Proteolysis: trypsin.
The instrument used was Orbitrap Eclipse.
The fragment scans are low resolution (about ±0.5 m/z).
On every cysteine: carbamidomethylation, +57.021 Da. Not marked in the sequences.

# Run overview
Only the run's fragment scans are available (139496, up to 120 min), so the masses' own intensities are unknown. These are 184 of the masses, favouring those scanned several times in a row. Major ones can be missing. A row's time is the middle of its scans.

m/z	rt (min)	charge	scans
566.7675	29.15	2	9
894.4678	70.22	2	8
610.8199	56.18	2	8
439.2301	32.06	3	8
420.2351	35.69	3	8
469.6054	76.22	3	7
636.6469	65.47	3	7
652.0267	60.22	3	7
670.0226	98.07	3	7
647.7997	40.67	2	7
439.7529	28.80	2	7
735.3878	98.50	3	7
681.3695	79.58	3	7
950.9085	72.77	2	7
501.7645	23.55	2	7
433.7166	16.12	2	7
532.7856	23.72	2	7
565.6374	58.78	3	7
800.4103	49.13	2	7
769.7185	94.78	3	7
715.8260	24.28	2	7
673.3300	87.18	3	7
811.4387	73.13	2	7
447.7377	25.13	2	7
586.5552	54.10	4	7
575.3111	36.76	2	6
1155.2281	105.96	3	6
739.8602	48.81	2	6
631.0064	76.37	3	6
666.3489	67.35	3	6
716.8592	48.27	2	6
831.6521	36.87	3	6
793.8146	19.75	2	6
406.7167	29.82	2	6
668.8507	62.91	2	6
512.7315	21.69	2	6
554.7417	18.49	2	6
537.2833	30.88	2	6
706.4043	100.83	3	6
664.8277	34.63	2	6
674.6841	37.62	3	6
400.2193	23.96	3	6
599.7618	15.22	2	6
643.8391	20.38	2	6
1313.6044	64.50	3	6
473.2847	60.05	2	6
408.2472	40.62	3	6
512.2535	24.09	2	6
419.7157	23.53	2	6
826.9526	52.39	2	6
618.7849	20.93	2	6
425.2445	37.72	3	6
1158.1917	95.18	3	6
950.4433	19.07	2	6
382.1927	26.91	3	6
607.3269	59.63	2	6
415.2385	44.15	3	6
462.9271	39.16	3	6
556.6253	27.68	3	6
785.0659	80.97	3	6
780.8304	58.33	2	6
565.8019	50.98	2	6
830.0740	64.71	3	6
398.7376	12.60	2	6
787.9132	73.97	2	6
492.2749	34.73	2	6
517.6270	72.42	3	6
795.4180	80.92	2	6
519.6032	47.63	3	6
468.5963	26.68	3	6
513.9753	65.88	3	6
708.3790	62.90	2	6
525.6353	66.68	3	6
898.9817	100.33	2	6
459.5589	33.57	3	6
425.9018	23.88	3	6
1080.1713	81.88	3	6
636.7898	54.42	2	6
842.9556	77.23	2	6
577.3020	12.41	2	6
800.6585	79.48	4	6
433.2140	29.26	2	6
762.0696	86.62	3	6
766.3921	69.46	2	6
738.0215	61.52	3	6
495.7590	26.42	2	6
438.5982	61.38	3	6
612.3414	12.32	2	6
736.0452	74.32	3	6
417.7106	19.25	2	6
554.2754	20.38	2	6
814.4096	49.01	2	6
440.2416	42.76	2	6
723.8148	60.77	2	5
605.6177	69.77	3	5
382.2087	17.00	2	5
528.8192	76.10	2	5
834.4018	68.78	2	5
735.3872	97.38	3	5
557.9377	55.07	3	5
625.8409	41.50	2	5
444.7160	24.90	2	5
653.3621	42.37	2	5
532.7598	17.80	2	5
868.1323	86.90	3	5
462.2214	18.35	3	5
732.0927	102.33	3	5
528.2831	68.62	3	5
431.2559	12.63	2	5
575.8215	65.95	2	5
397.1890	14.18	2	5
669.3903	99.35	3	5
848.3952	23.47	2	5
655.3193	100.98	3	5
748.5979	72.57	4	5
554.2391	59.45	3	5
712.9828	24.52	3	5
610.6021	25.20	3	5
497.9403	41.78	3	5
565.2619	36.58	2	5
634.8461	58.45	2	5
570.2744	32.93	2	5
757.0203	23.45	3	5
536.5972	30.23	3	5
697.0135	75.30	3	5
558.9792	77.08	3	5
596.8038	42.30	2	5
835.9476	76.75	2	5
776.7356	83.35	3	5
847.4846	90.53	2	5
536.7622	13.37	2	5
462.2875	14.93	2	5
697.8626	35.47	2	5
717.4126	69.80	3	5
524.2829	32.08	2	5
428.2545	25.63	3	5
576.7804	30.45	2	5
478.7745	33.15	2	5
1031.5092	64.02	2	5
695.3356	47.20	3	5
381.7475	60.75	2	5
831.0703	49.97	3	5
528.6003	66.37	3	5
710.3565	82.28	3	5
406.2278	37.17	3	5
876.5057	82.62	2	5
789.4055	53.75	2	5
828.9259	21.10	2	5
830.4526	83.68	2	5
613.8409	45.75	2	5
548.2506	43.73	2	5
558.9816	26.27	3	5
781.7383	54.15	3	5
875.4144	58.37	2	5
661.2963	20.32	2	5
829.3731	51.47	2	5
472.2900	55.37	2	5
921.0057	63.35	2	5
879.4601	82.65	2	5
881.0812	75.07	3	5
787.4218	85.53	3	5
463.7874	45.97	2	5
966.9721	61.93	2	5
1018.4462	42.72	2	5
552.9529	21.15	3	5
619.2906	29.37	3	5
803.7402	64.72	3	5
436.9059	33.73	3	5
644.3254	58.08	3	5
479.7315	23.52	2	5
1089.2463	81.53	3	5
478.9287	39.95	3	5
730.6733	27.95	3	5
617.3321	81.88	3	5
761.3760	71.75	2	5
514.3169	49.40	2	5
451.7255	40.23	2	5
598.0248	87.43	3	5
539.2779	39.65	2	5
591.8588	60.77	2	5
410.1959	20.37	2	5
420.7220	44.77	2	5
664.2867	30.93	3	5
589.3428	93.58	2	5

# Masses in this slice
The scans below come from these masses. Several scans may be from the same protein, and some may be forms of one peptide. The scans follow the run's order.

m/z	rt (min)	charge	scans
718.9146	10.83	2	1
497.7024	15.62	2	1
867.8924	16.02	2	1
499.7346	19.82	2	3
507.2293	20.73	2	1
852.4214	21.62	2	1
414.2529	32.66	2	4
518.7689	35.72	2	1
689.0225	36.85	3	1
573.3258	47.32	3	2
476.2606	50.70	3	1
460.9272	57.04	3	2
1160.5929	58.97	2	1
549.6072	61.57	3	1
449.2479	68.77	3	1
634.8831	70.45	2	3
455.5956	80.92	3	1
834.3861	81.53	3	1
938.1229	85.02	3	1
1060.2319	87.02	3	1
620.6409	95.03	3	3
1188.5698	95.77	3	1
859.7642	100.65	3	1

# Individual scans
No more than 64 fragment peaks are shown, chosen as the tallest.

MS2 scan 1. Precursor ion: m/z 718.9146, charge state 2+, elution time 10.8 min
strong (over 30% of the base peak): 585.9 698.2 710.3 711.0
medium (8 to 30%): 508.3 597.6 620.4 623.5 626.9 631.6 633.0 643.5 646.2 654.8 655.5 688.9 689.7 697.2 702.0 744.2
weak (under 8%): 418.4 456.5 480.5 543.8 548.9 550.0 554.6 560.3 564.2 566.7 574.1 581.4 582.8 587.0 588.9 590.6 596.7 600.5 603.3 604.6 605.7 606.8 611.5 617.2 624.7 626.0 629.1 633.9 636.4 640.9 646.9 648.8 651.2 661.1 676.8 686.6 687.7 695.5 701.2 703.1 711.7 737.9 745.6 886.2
Matched peaks: 597.6 (y10(2+) or b10(2+))
Sequence: RSRPETGRPRPK
Certainty: 0.90
Runners-up: none

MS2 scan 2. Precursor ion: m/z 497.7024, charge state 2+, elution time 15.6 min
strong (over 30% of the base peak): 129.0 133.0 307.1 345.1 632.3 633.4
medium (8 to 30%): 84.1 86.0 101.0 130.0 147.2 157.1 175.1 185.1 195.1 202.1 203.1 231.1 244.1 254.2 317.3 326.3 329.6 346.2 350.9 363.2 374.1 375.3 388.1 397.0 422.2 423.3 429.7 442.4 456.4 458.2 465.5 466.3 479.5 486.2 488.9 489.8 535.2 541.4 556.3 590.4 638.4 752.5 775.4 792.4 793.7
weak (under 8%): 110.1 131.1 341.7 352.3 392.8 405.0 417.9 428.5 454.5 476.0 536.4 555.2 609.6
Matched peaks: 147.2 (y1); 307.1 (y2); 422.2 (y3); 535.2 (y4); 632.3 (y5); 792.4 (y6); 203.1 (b2); 363.2 (b3); 129.0 (y1-18); 185.1 (b2-18); 345.1 (b3-18); 555.2 (b5-18); 175.1 (a2); 488.9 (prec-18(2+)); 86.0 (imm L/I); 633.4 (y5 13C)
Sequence: DSCPLDCK
Certainty: 0.95
Runners-up: none

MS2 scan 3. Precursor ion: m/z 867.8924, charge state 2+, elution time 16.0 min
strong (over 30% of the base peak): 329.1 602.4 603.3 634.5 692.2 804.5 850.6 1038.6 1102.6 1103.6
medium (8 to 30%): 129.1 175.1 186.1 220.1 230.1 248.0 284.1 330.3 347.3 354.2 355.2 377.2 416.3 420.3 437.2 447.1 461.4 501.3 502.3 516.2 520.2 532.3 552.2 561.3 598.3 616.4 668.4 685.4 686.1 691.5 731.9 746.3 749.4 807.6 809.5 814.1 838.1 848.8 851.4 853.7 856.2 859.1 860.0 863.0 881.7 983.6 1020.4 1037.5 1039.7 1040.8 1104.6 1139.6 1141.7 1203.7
Matched peaks: 377.2 (y3); 602.4 (y5); 749.4 (y6); 1102.6 (y9); 552.2 (y9(2+)); 1203.7 (y10); 248.0 (b2); 347.3 (b3); 461.4 (b4); 532.3 (b5); 230.1 (b2-18); 329.1 (b3-18); 616.4 (b6-17); 220.1 (a2); 859.1 (prec-18(2+)); 603.3 (y5 13C); 1103.6 (y9 13C)
Sequence: CSVNATPQQM(ox)PQTEK
Certainty: 0.90
Runners-up: none

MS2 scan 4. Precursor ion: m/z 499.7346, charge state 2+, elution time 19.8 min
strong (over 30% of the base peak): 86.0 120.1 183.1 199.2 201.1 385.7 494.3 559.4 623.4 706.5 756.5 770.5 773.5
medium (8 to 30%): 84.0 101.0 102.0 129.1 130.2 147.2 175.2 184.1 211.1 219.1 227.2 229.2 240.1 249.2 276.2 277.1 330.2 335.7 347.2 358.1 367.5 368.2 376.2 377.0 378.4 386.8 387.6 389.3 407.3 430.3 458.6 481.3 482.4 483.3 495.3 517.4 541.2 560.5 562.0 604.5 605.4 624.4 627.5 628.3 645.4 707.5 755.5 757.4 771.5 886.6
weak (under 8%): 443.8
Matched peaks: 175.2 (y1); 276.2 (y2); 347.2 (y3); 494.3 (y4); 623.4 (y5); 770.5 (y6); 385.7 (y6(2+)); 229.2 (b2); 376.2 (b3); 330.2 (y3-17); 211.1 (b2-18); 201.1 (a2); 120.1 (imm F); 495.3 (y4 13C); 624.4 (y5 13C); 771.5 (y6 13C)
Sequence: EVFEM(ox)ATR
Certainty: 0.95
Runners-up: none

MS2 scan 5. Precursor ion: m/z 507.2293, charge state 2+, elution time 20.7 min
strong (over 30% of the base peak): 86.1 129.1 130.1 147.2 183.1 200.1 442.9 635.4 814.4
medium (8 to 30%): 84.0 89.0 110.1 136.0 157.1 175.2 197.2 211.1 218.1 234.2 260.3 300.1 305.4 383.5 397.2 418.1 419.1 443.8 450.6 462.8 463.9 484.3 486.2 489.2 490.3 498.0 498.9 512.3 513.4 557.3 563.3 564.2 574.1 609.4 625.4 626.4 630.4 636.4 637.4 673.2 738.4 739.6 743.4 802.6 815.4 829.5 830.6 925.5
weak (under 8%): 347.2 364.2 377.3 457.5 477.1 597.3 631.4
Matched peaks: 147.2 (y1); 234.2 (y2); 397.2 (y3); 557.3 (y4); 743.4 (y5); 814.4 (y6); 200.1 (b2); 129.1 (y1-18); 183.1 (b2-17); 136.0 (imm Y); 815.4 (y6 13C)
Sequence: AQAWCYSK
Certainty: 0.95
Runners-up: none

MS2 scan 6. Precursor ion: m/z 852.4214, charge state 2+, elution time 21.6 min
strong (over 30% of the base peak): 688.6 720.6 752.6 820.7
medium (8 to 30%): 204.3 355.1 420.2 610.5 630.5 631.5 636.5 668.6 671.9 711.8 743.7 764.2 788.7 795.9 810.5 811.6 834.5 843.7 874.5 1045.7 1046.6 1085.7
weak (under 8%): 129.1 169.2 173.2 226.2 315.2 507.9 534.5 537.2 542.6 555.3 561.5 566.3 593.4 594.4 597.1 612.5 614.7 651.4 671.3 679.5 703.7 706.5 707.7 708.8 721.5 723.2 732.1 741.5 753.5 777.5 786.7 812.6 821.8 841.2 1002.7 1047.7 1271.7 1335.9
Matched peaks: 204.3 (y2); 420.2 (y4); 630.5 (y6); 777.5 (y7); 874.5 (y8); 1002.7 (y9); 1335.9 (y12); 668.6 (y12(2+)); 752.6 (y14(2+)); 795.9 (y15(2+)); 555.3 (b6); 129.1 (y1-18); 315.2 (y3-18); 612.5 (y6-18); 743.7 (y14-18(2+)); 537.2 (b6-18); 173.2 (a2); 843.7 (prec-18(2+)); 631.5 (y6 13C)
Sequence: LSPAGEM(ox)KPM(ox)PLSEGK
Certainty: 0.99
Runners-up: none

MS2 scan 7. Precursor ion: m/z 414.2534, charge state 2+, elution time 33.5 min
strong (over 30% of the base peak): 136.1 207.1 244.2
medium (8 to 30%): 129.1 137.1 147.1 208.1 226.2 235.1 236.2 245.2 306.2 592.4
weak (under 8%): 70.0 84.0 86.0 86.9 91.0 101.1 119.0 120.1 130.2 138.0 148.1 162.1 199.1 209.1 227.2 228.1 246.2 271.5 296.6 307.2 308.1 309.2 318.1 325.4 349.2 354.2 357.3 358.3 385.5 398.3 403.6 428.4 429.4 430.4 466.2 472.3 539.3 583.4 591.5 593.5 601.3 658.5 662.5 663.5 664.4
Matched peaks: 147.1 (y1); 357.3 (y3); 358.3 (b3); 129.1 (y1-18); 663.5 (b6-18); 226.2 (b2-18 or y2-18); 244.2 (y2 or b2); 70.0 (imm P); 86.0 (imm L/I)
Sequence: DKNILPK
Certainty: 0.80
Runners-up: other, probability 0.20

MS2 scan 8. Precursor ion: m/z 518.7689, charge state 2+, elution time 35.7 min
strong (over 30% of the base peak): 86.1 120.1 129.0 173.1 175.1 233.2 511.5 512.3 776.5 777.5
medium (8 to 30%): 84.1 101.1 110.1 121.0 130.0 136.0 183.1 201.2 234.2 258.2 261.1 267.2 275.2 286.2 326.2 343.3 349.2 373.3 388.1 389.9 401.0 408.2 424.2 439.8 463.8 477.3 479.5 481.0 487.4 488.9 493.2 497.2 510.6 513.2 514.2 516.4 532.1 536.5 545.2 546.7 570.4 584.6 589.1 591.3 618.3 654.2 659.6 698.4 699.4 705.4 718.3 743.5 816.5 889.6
Matched peaks: 275.2 (y2); 618.3 (y5); 705.4 (y6); 776.5 (y7); 889.6 (y8); 261.1 (b2); 129.0 (y1-18); 233.2 (a2); 86.1 (imm L/I)
Sequence: FLASDLDQK
Certainty: 0.85
Runners-up: other, probability 0.15

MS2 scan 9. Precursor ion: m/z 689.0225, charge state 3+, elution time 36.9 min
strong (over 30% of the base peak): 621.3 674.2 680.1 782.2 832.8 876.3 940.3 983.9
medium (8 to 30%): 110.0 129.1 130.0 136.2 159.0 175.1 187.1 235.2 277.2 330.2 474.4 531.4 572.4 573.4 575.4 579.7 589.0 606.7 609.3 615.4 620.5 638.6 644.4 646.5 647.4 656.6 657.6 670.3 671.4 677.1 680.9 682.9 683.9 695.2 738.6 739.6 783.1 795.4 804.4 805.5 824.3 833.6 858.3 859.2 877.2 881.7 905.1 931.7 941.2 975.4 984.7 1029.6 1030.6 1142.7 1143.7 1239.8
Matched peaks: 175.1 (y1); 531.4 (y10(2+)); 589.0 (y11(2+)); 638.6 (y12(2+)); 695.2 (y13(2+)); 738.6 (y14(2+)); 782.2 (y15(2+)); 832.8 (y16(2+)); 876.3 (y17(2+)); 940.3 (y18(2+)); 983.9 (y19(2+)); 187.1 (b2); 646.5 (b13(2+)); 670.3 (y6-17); 159.0 (a2)
Sequence: VSQSTSSLVDTSVSATSRPR
Certainty: 0.99
Runners-up: none

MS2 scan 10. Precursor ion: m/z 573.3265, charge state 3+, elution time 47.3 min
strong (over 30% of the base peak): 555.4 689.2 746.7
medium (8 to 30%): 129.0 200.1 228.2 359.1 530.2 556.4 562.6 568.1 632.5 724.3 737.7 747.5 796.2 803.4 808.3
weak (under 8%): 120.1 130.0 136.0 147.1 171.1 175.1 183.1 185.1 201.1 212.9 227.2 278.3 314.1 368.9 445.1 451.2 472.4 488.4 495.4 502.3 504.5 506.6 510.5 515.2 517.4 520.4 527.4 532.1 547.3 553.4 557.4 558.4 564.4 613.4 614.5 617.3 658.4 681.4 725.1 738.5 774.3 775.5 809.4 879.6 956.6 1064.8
Matched peaks: 175.1 (y1); 359.1 (y3); 555.4 (y5); 879.6 (y9); 553.4 (y11(2+)); 689.2 (y14(2+)); 724.3 (y15(2+)); 200.1 (b2); 613.4 (b7); 1064.8 (b12); 556.4 (y5 13C)
Sequence: KAAATGLPEGPAVPVPSR
Certainty: 0.99
Runners-up: none

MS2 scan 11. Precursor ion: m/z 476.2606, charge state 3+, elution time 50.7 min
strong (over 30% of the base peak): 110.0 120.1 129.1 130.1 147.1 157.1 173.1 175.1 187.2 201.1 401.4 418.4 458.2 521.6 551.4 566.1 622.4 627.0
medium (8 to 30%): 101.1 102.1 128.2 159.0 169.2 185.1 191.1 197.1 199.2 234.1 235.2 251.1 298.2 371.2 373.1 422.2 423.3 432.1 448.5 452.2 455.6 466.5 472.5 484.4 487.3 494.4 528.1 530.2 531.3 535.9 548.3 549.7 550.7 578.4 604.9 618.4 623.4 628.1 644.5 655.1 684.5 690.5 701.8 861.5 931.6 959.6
Matched peaks: 147.1 (y1); 234.1 (y2); 371.2 (y3); 484.4 (y4); 684.5 (y6); 959.6 (y8); 530.2 (y9(2+)); 578.4 (y10(2+)); 627.0 (y11(2+)); 418.4 (y11(3+)); 175.1 (b2); 472.5 (b9(2+)); 129.1 (y1-18); 157.1 (b2-18); 110.0 (imm H); 120.1 (imm F)
Sequence: SSPPVQFSLLHSK
Certainty: 0.98
Runners-up: none

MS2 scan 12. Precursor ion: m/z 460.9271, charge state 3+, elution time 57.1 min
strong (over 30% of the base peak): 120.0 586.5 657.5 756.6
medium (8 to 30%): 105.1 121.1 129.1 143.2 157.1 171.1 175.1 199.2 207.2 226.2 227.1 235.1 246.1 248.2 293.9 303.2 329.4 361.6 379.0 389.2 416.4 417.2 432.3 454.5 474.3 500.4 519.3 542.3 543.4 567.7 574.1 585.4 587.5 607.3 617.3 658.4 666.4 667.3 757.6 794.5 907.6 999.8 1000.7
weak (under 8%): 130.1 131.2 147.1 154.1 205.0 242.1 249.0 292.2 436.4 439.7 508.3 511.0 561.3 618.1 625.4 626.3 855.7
Matched peaks: 175.1 (y1); 303.2 (y2); 416.4 (y3); 586.5 (y5); 293.9 (y5(2+)); 657.5 (y6); 329.4 (y6(2+)); 756.6 (y7); 379.0 (y7(2+)); 855.7 (y8); 999.8 (y10); 500.4 (y10(2+)); 574.1 (y11(2+)); 617.3 (y12(2+)); 235.1 (b2); 625.4 (b6); 157.1 (y1-18); 508.3 (b5-18); 607.3 (b6-18); 389.2 (b8-18(2+)); 474.3 (b10-18(2+)); 207.2 (a2); 120.0 (imm F); 587.5 (y5 13C); 658.4 (y6 13C); 757.6 (y7 13C); 1000.7 (y10 13C)
Sequence: FSM(ox)GSVVAGLLKR
Certainty: 0.99
Runners-up: none

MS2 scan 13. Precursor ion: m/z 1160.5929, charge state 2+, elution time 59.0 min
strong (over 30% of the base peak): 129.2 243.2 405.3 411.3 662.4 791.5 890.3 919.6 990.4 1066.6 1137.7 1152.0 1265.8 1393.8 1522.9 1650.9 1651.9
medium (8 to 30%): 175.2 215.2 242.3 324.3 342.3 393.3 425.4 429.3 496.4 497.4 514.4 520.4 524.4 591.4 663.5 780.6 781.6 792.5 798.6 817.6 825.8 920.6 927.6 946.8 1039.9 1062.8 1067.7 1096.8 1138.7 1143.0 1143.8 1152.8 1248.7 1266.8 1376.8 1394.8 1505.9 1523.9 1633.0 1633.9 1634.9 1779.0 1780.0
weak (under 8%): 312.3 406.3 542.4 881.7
Matched peaks: 175.2 (y1); 405.3 (y3); 520.4 (y4); 591.4 (y5); 662.4 (y6); 791.5 (y7); 919.6 (y8); 1066.6 (y9); 1137.7 (y10); 1265.8 (y11); 1393.8 (y12); 1522.9 (y13); 1650.9 (y14); 1779.0 (y15); 890.3 (y15(2+)); 946.8 (y16(2+)); 990.4 (y17(2+)); 1039.9 (y18(2+)); 243.2 (b2); 342.3 (b3); 429.3 (b4); 542.4 (b5); 798.6 (b7); 927.6 (b8); 1248.7 (y11-17); 1376.8 (y12-17); 1505.9 (y13-17); 1633.0 (y14-18); 1633.9 (y14-17); 324.3 (b3-18); 411.3 (b4-18); 524.4 (b5-18); 780.6 (b7-18); 215.2 (a2); 1152.0 (prec-18(2+)); 406.3 (y3 13C); 663.5 (y6 13C); 792.5 (y7 13C); 920.6 (y8 13C); 1067.7 (y9 13C); 1138.7 (y10 13C); 1266.8 (y11 13C); 1394.8 (y12 13C); 1523.9 (y13 13C); 1634.9 (y14-17 13C); 1651.9 (y14 13C); 1780.0 (y15 13C)
Sequence: ELVSLKQEQQAFKEAADTER
Certainty: 0.99
Runners-up: none

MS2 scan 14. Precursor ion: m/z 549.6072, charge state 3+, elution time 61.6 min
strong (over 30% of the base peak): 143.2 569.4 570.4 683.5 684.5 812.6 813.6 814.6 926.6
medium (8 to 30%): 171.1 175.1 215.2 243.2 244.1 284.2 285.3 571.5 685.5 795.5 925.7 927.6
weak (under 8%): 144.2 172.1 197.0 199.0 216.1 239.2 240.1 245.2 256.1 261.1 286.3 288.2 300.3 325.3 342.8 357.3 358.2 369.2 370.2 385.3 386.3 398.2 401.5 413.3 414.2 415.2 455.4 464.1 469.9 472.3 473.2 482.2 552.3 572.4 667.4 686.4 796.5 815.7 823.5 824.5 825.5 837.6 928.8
Matched peaks: 175.1 (y1); 413.3 (y3); 795.5 (y7); 472.3 (b4); 569.4 (b5); 684.5 (b6); 667.4 (b6-17); 685.5 (b6 13C); 796.5 (y7 13C)
Sequence: KQSQPDPAMPPGHTR
Certainty: 0.75
Runners-up: other, probability 0.25

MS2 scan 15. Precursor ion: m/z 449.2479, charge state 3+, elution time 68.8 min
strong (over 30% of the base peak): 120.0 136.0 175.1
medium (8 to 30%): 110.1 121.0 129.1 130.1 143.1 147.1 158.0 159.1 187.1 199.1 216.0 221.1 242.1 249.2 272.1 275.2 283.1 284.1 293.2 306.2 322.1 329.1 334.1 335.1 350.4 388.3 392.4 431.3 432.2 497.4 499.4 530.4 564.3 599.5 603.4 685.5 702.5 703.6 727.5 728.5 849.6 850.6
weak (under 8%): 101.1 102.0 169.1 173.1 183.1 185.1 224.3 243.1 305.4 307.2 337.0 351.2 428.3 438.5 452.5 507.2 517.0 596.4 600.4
Matched peaks: 147.1 (y1); 275.2 (y2); 388.3 (y3); 603.4 (y5); 702.5 (y6); 849.6 (y7); 334.1 (b2); 129.1 (y1-18); 306.2 (a2); 120.0 (imm F); 136.0 (imm Y); 159.1 (imm W); 703.6 (y6 13C)
Sequence: FWYFVSQLKK
Certainty: 0.95
Runners-up: none

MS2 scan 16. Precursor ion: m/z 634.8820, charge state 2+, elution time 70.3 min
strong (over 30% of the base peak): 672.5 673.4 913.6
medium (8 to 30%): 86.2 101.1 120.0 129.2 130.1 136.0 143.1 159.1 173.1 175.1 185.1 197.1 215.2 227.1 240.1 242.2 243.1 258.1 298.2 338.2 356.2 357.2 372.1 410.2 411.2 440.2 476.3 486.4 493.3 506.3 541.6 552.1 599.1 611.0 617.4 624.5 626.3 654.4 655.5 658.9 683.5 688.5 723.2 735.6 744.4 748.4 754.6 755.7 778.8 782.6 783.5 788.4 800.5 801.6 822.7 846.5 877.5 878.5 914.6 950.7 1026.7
Matched peaks: 175.1 (y1); 476.3 (y4); 672.5 (y6); 800.5 (y7); 913.6 (y8); 1026.7 (y9); 243.1 (b2); 356.2 (b3); 783.5 (y7-17); 338.2 (b3-18); 215.2 (a2); 86.2 (imm L/I); 673.4 (y6 13C); 801.6 (y7 13C); 914.6 (y8 13C)
Sequence: ELLLQPVTISR
Certainty: 0.95
Runners-up: none

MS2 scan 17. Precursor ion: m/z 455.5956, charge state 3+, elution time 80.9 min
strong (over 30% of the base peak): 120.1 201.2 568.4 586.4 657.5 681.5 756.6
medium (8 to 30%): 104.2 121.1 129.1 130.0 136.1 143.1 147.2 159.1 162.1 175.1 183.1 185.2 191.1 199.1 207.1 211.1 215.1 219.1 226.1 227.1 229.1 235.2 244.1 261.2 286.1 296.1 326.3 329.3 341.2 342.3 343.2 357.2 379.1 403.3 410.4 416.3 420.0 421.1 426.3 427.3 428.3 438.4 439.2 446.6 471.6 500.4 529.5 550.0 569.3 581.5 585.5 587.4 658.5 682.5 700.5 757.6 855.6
Relative to scan 12, this peptide measures about 15.99 Da lighter. Recurring here: that scan's y3, y5, y6, y6(2+), y7, y7(2+), y8 and y10(2+).
Matched peaks: 175.1 (y1); 416.3 (y3); 529.5 (y4); 586.4 (y5); 657.5 (y6); 329.3 (y6(2+)); 756.6 (y7); 379.1 (y7(2+)); 855.6 (y8); 428.3 (y8(2+)); 500.4 (y10(2+)); 235.2 (b2); 568.4 (y5-18); 207.1 (a2); 286.1 (y8(3+) or y2-17); 104.2 (imm M); 120.1 (imm F); 569.3 (y5-18 13C); 587.4 (y5 13C); 658.5 (y6 13C); 757.6 (y7 13C)
Sequence: FSMGSVVAGLLKR
Certainty: 0.99
Runners-up: none

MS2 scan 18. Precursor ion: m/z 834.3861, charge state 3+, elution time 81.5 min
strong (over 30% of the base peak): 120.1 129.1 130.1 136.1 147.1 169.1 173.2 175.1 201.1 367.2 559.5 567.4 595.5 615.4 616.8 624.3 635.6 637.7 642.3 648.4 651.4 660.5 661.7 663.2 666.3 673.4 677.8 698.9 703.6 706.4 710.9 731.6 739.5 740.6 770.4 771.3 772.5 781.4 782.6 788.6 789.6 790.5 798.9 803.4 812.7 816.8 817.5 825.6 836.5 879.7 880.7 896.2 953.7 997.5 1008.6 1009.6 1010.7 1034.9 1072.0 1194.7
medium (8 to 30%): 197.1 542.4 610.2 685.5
Matched peaks: 147.1 (y1); 559.5 (y5); 660.5 (y6); 788.6 (y7); 1008.6 (y9); 1194.7 (y11); 595.5 (b6); 1072.0 (b20(2+)); 542.4 (y5-17); 173.2 (a2); 120.1 (imm F); 136.1 (imm Y); 1009.6 (y9 13C)
Sequence: SLSSGYASFDYEDAGYQTAELVK
Certainty: 0.90
Runners-up: none

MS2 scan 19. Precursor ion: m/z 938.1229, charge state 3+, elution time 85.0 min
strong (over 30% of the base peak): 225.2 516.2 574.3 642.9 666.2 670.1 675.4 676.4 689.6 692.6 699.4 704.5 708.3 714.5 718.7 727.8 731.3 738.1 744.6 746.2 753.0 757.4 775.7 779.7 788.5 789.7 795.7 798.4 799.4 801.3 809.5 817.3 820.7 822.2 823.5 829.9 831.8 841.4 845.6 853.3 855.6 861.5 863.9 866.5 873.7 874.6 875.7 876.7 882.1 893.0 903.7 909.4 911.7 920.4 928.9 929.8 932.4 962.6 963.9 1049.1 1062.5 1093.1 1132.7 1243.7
Matched peaks: 574.3 (y5); 675.4 (y6); 788.5 (y7); 875.7 (y8); 962.6 (y9); 1132.7 (y11); 932.4 (prec-18(3+)); 676.4 (y6 13C)
Sequence: DALQVAQ(deam)EM(ox)KAEYWAVSSLTGENVR
Certainty: 0.20
Runners-up: DALQVAQEM(ox)KAEYWAVSSLTGENVR at M+1, probability 0.15; DALQ(deam)VAQEM(ox)KAEYWAVSSLTGENVR, probability 0.15; other, probability 0.50

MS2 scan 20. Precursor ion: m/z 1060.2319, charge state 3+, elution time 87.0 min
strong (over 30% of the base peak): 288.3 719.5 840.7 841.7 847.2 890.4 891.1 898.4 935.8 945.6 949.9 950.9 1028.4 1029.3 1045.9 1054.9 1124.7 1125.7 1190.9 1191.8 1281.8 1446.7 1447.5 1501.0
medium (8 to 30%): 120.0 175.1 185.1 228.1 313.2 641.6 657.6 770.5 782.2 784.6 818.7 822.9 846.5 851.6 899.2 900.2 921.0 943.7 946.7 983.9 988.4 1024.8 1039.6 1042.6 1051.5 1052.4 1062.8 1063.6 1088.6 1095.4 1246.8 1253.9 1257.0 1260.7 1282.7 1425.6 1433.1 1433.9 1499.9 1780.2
Matched peaks: 175.1 (y1); 288.3 (y2); 1281.8 (y11); 641.6 (y11(2+)); 719.5 (y12(2+)); 840.7 (y14(2+)); 898.4 (y15(2+)); 1028.4 (y17(2+)); 1190.9 (y20(2+)); 846.5 (y21(3+)); 1433.1 (y24(2+)); 1124.7 (b10); 1499.9 (b13); 949.9 (b16(2+)); 1446.7 (b25(2+)); 770.5 (y6-18); 1253.9 (b11-18); 185.1 (a2); 120.0 (imm F); 1125.7 (b10 13C); 1282.7 (y11 13C)
Sequence: VLTLSERPLDFLDLERPPTTPQNEEIR
Certainty: 0.90
Runners-up: none

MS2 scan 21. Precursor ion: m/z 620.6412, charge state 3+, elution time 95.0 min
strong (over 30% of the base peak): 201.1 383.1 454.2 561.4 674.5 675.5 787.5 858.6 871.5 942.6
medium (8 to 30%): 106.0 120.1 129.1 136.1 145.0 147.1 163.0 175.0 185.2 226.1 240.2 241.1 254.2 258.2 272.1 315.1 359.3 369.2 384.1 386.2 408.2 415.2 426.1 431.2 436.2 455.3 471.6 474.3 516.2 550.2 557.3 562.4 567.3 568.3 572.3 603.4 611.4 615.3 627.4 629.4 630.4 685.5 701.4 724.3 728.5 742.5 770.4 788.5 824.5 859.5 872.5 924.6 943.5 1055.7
Matched peaks: 106.0 (y1); 163.0 (y2); 516.2 (b5); 629.4 (b6); 742.5 (b7); 871.5 (b8); 942.6 (b9); 1055.7 (b10); 685.5 (b13(2+)); 474.3 (y5-17); 611.4 (b6-18); 630.4 (b6 13C); 943.5 (b9 13C)
Sequence: TPM(ox)GLLLEALGQEQEAGS
Certainty: 0.90
Runners-up: none

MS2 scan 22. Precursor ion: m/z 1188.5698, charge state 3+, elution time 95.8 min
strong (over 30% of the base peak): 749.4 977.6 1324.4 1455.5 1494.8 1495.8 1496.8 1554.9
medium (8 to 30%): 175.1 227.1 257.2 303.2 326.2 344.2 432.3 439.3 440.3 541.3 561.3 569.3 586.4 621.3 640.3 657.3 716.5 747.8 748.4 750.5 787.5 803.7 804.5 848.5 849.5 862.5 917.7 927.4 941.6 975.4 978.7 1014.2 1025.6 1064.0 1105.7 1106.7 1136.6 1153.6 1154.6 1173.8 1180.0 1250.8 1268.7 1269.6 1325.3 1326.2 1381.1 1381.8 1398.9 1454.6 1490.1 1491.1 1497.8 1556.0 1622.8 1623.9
Matched peaks: 175.1 (y1); 303.2 (y2); 432.3 (y3); 561.3 (y4); 749.4 (y6); 848.5 (y7); 977.6 (y8); 1105.7 (y9); 1268.7 (y10); 1494.8 (y12); 1622.8 (y13); 1014.2 (y16(2+)); 1324.4 (y21(2+)); 1381.1 (y22(2+)); 1454.6 (y23(2+)); 1490.1 (y24(2+)); 257.2 (b3); 344.2 (b4); 586.4 (b6); 657.3 (b7); 804.5 (b8); 917.7 (b9); 439.3 (b5-18); 569.3 (b6-17); 640.3 (b7-17); 787.5 (b8-17); 1250.8 (y20(2+) or y10-18); 750.5 (y6 13C); 849.5 (y7 13C); 978.7 (y8 13C); 1106.7 (y9 13C); 1269.6 (y10 13C); 1495.8 (y12 13C); 1623.9 (y13 13C)
Sequence: AANSLEAFIFETQDKLYQPEYQEVSTEEQR
Certainty: 0.99
Runners-up: none

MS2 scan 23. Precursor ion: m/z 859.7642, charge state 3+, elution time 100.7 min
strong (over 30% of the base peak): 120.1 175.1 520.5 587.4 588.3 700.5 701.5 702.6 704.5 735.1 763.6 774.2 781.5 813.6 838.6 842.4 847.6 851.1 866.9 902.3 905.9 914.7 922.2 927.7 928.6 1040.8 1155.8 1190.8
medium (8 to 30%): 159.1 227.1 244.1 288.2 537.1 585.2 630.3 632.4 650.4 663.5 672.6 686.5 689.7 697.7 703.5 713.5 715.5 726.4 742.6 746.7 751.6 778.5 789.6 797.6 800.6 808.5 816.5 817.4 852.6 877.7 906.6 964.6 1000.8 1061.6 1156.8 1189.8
Matched peaks: 175.1 (y1); 288.2 (y2); 587.4 (y5); 700.5 (y6); 813.6 (y7); 927.7 (y8); 1040.8 (y9); 1155.8 (y10); 704.5 (b7); 964.6 (b9); 588.3 (y5 13C); 701.5 (y6 13C); 928.6 (y8 13C); 1156.8 (y10 13C)
Sequence: TSGDTLELM(ox)EESLDINLLNNAIR
Certainty: 0.99
Runners-up: none

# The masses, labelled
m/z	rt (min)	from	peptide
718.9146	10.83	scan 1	RSRPETGRPRPK
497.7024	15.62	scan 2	DSCPLDCK
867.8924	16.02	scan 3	CSVNATPQQM(ox)PQTEK
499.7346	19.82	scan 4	EVFEM(ox)ATR
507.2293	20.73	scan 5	AQAWCYSK
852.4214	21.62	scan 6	LSPAGEM(ox)KPM(ox)PLSEGK
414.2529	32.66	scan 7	DKNILPK (uncertain)
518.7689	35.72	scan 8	FLASDLDQK
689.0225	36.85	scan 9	VSQSTSSLVDTSVSATSRPR
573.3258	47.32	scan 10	KAAATGLPEGPAVPVPSR
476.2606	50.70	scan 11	SSPPVQFSLLHSK
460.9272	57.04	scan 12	FSM(ox)GSVVAGLLKR
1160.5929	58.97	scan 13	ELVSLKQEQQAFKEAADTER
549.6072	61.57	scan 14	KQSQPDPAMPPGHTR (uncertain)
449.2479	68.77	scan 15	FWYFVSQLKK
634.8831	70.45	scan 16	ELLLQPVTISR
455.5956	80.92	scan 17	FSMGSVVAGLLKR
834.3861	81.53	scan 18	SLSSGYASFDYEDAGYQTAELVK
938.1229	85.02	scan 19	DALQVAQ(deam)EM(ox)KAEYWAVSSLTGENVR (only a guess)
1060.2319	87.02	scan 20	VLTLSERPLDFLDLERPPTTPQNEEIR
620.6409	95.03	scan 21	TPM(ox)GLLLEALGQEQEAGS
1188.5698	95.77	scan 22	AANSLEAFIFETQDKLYQPEYQEVSTEEQR
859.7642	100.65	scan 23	TSGDTLELM(ox)EESLDINLLNNAIR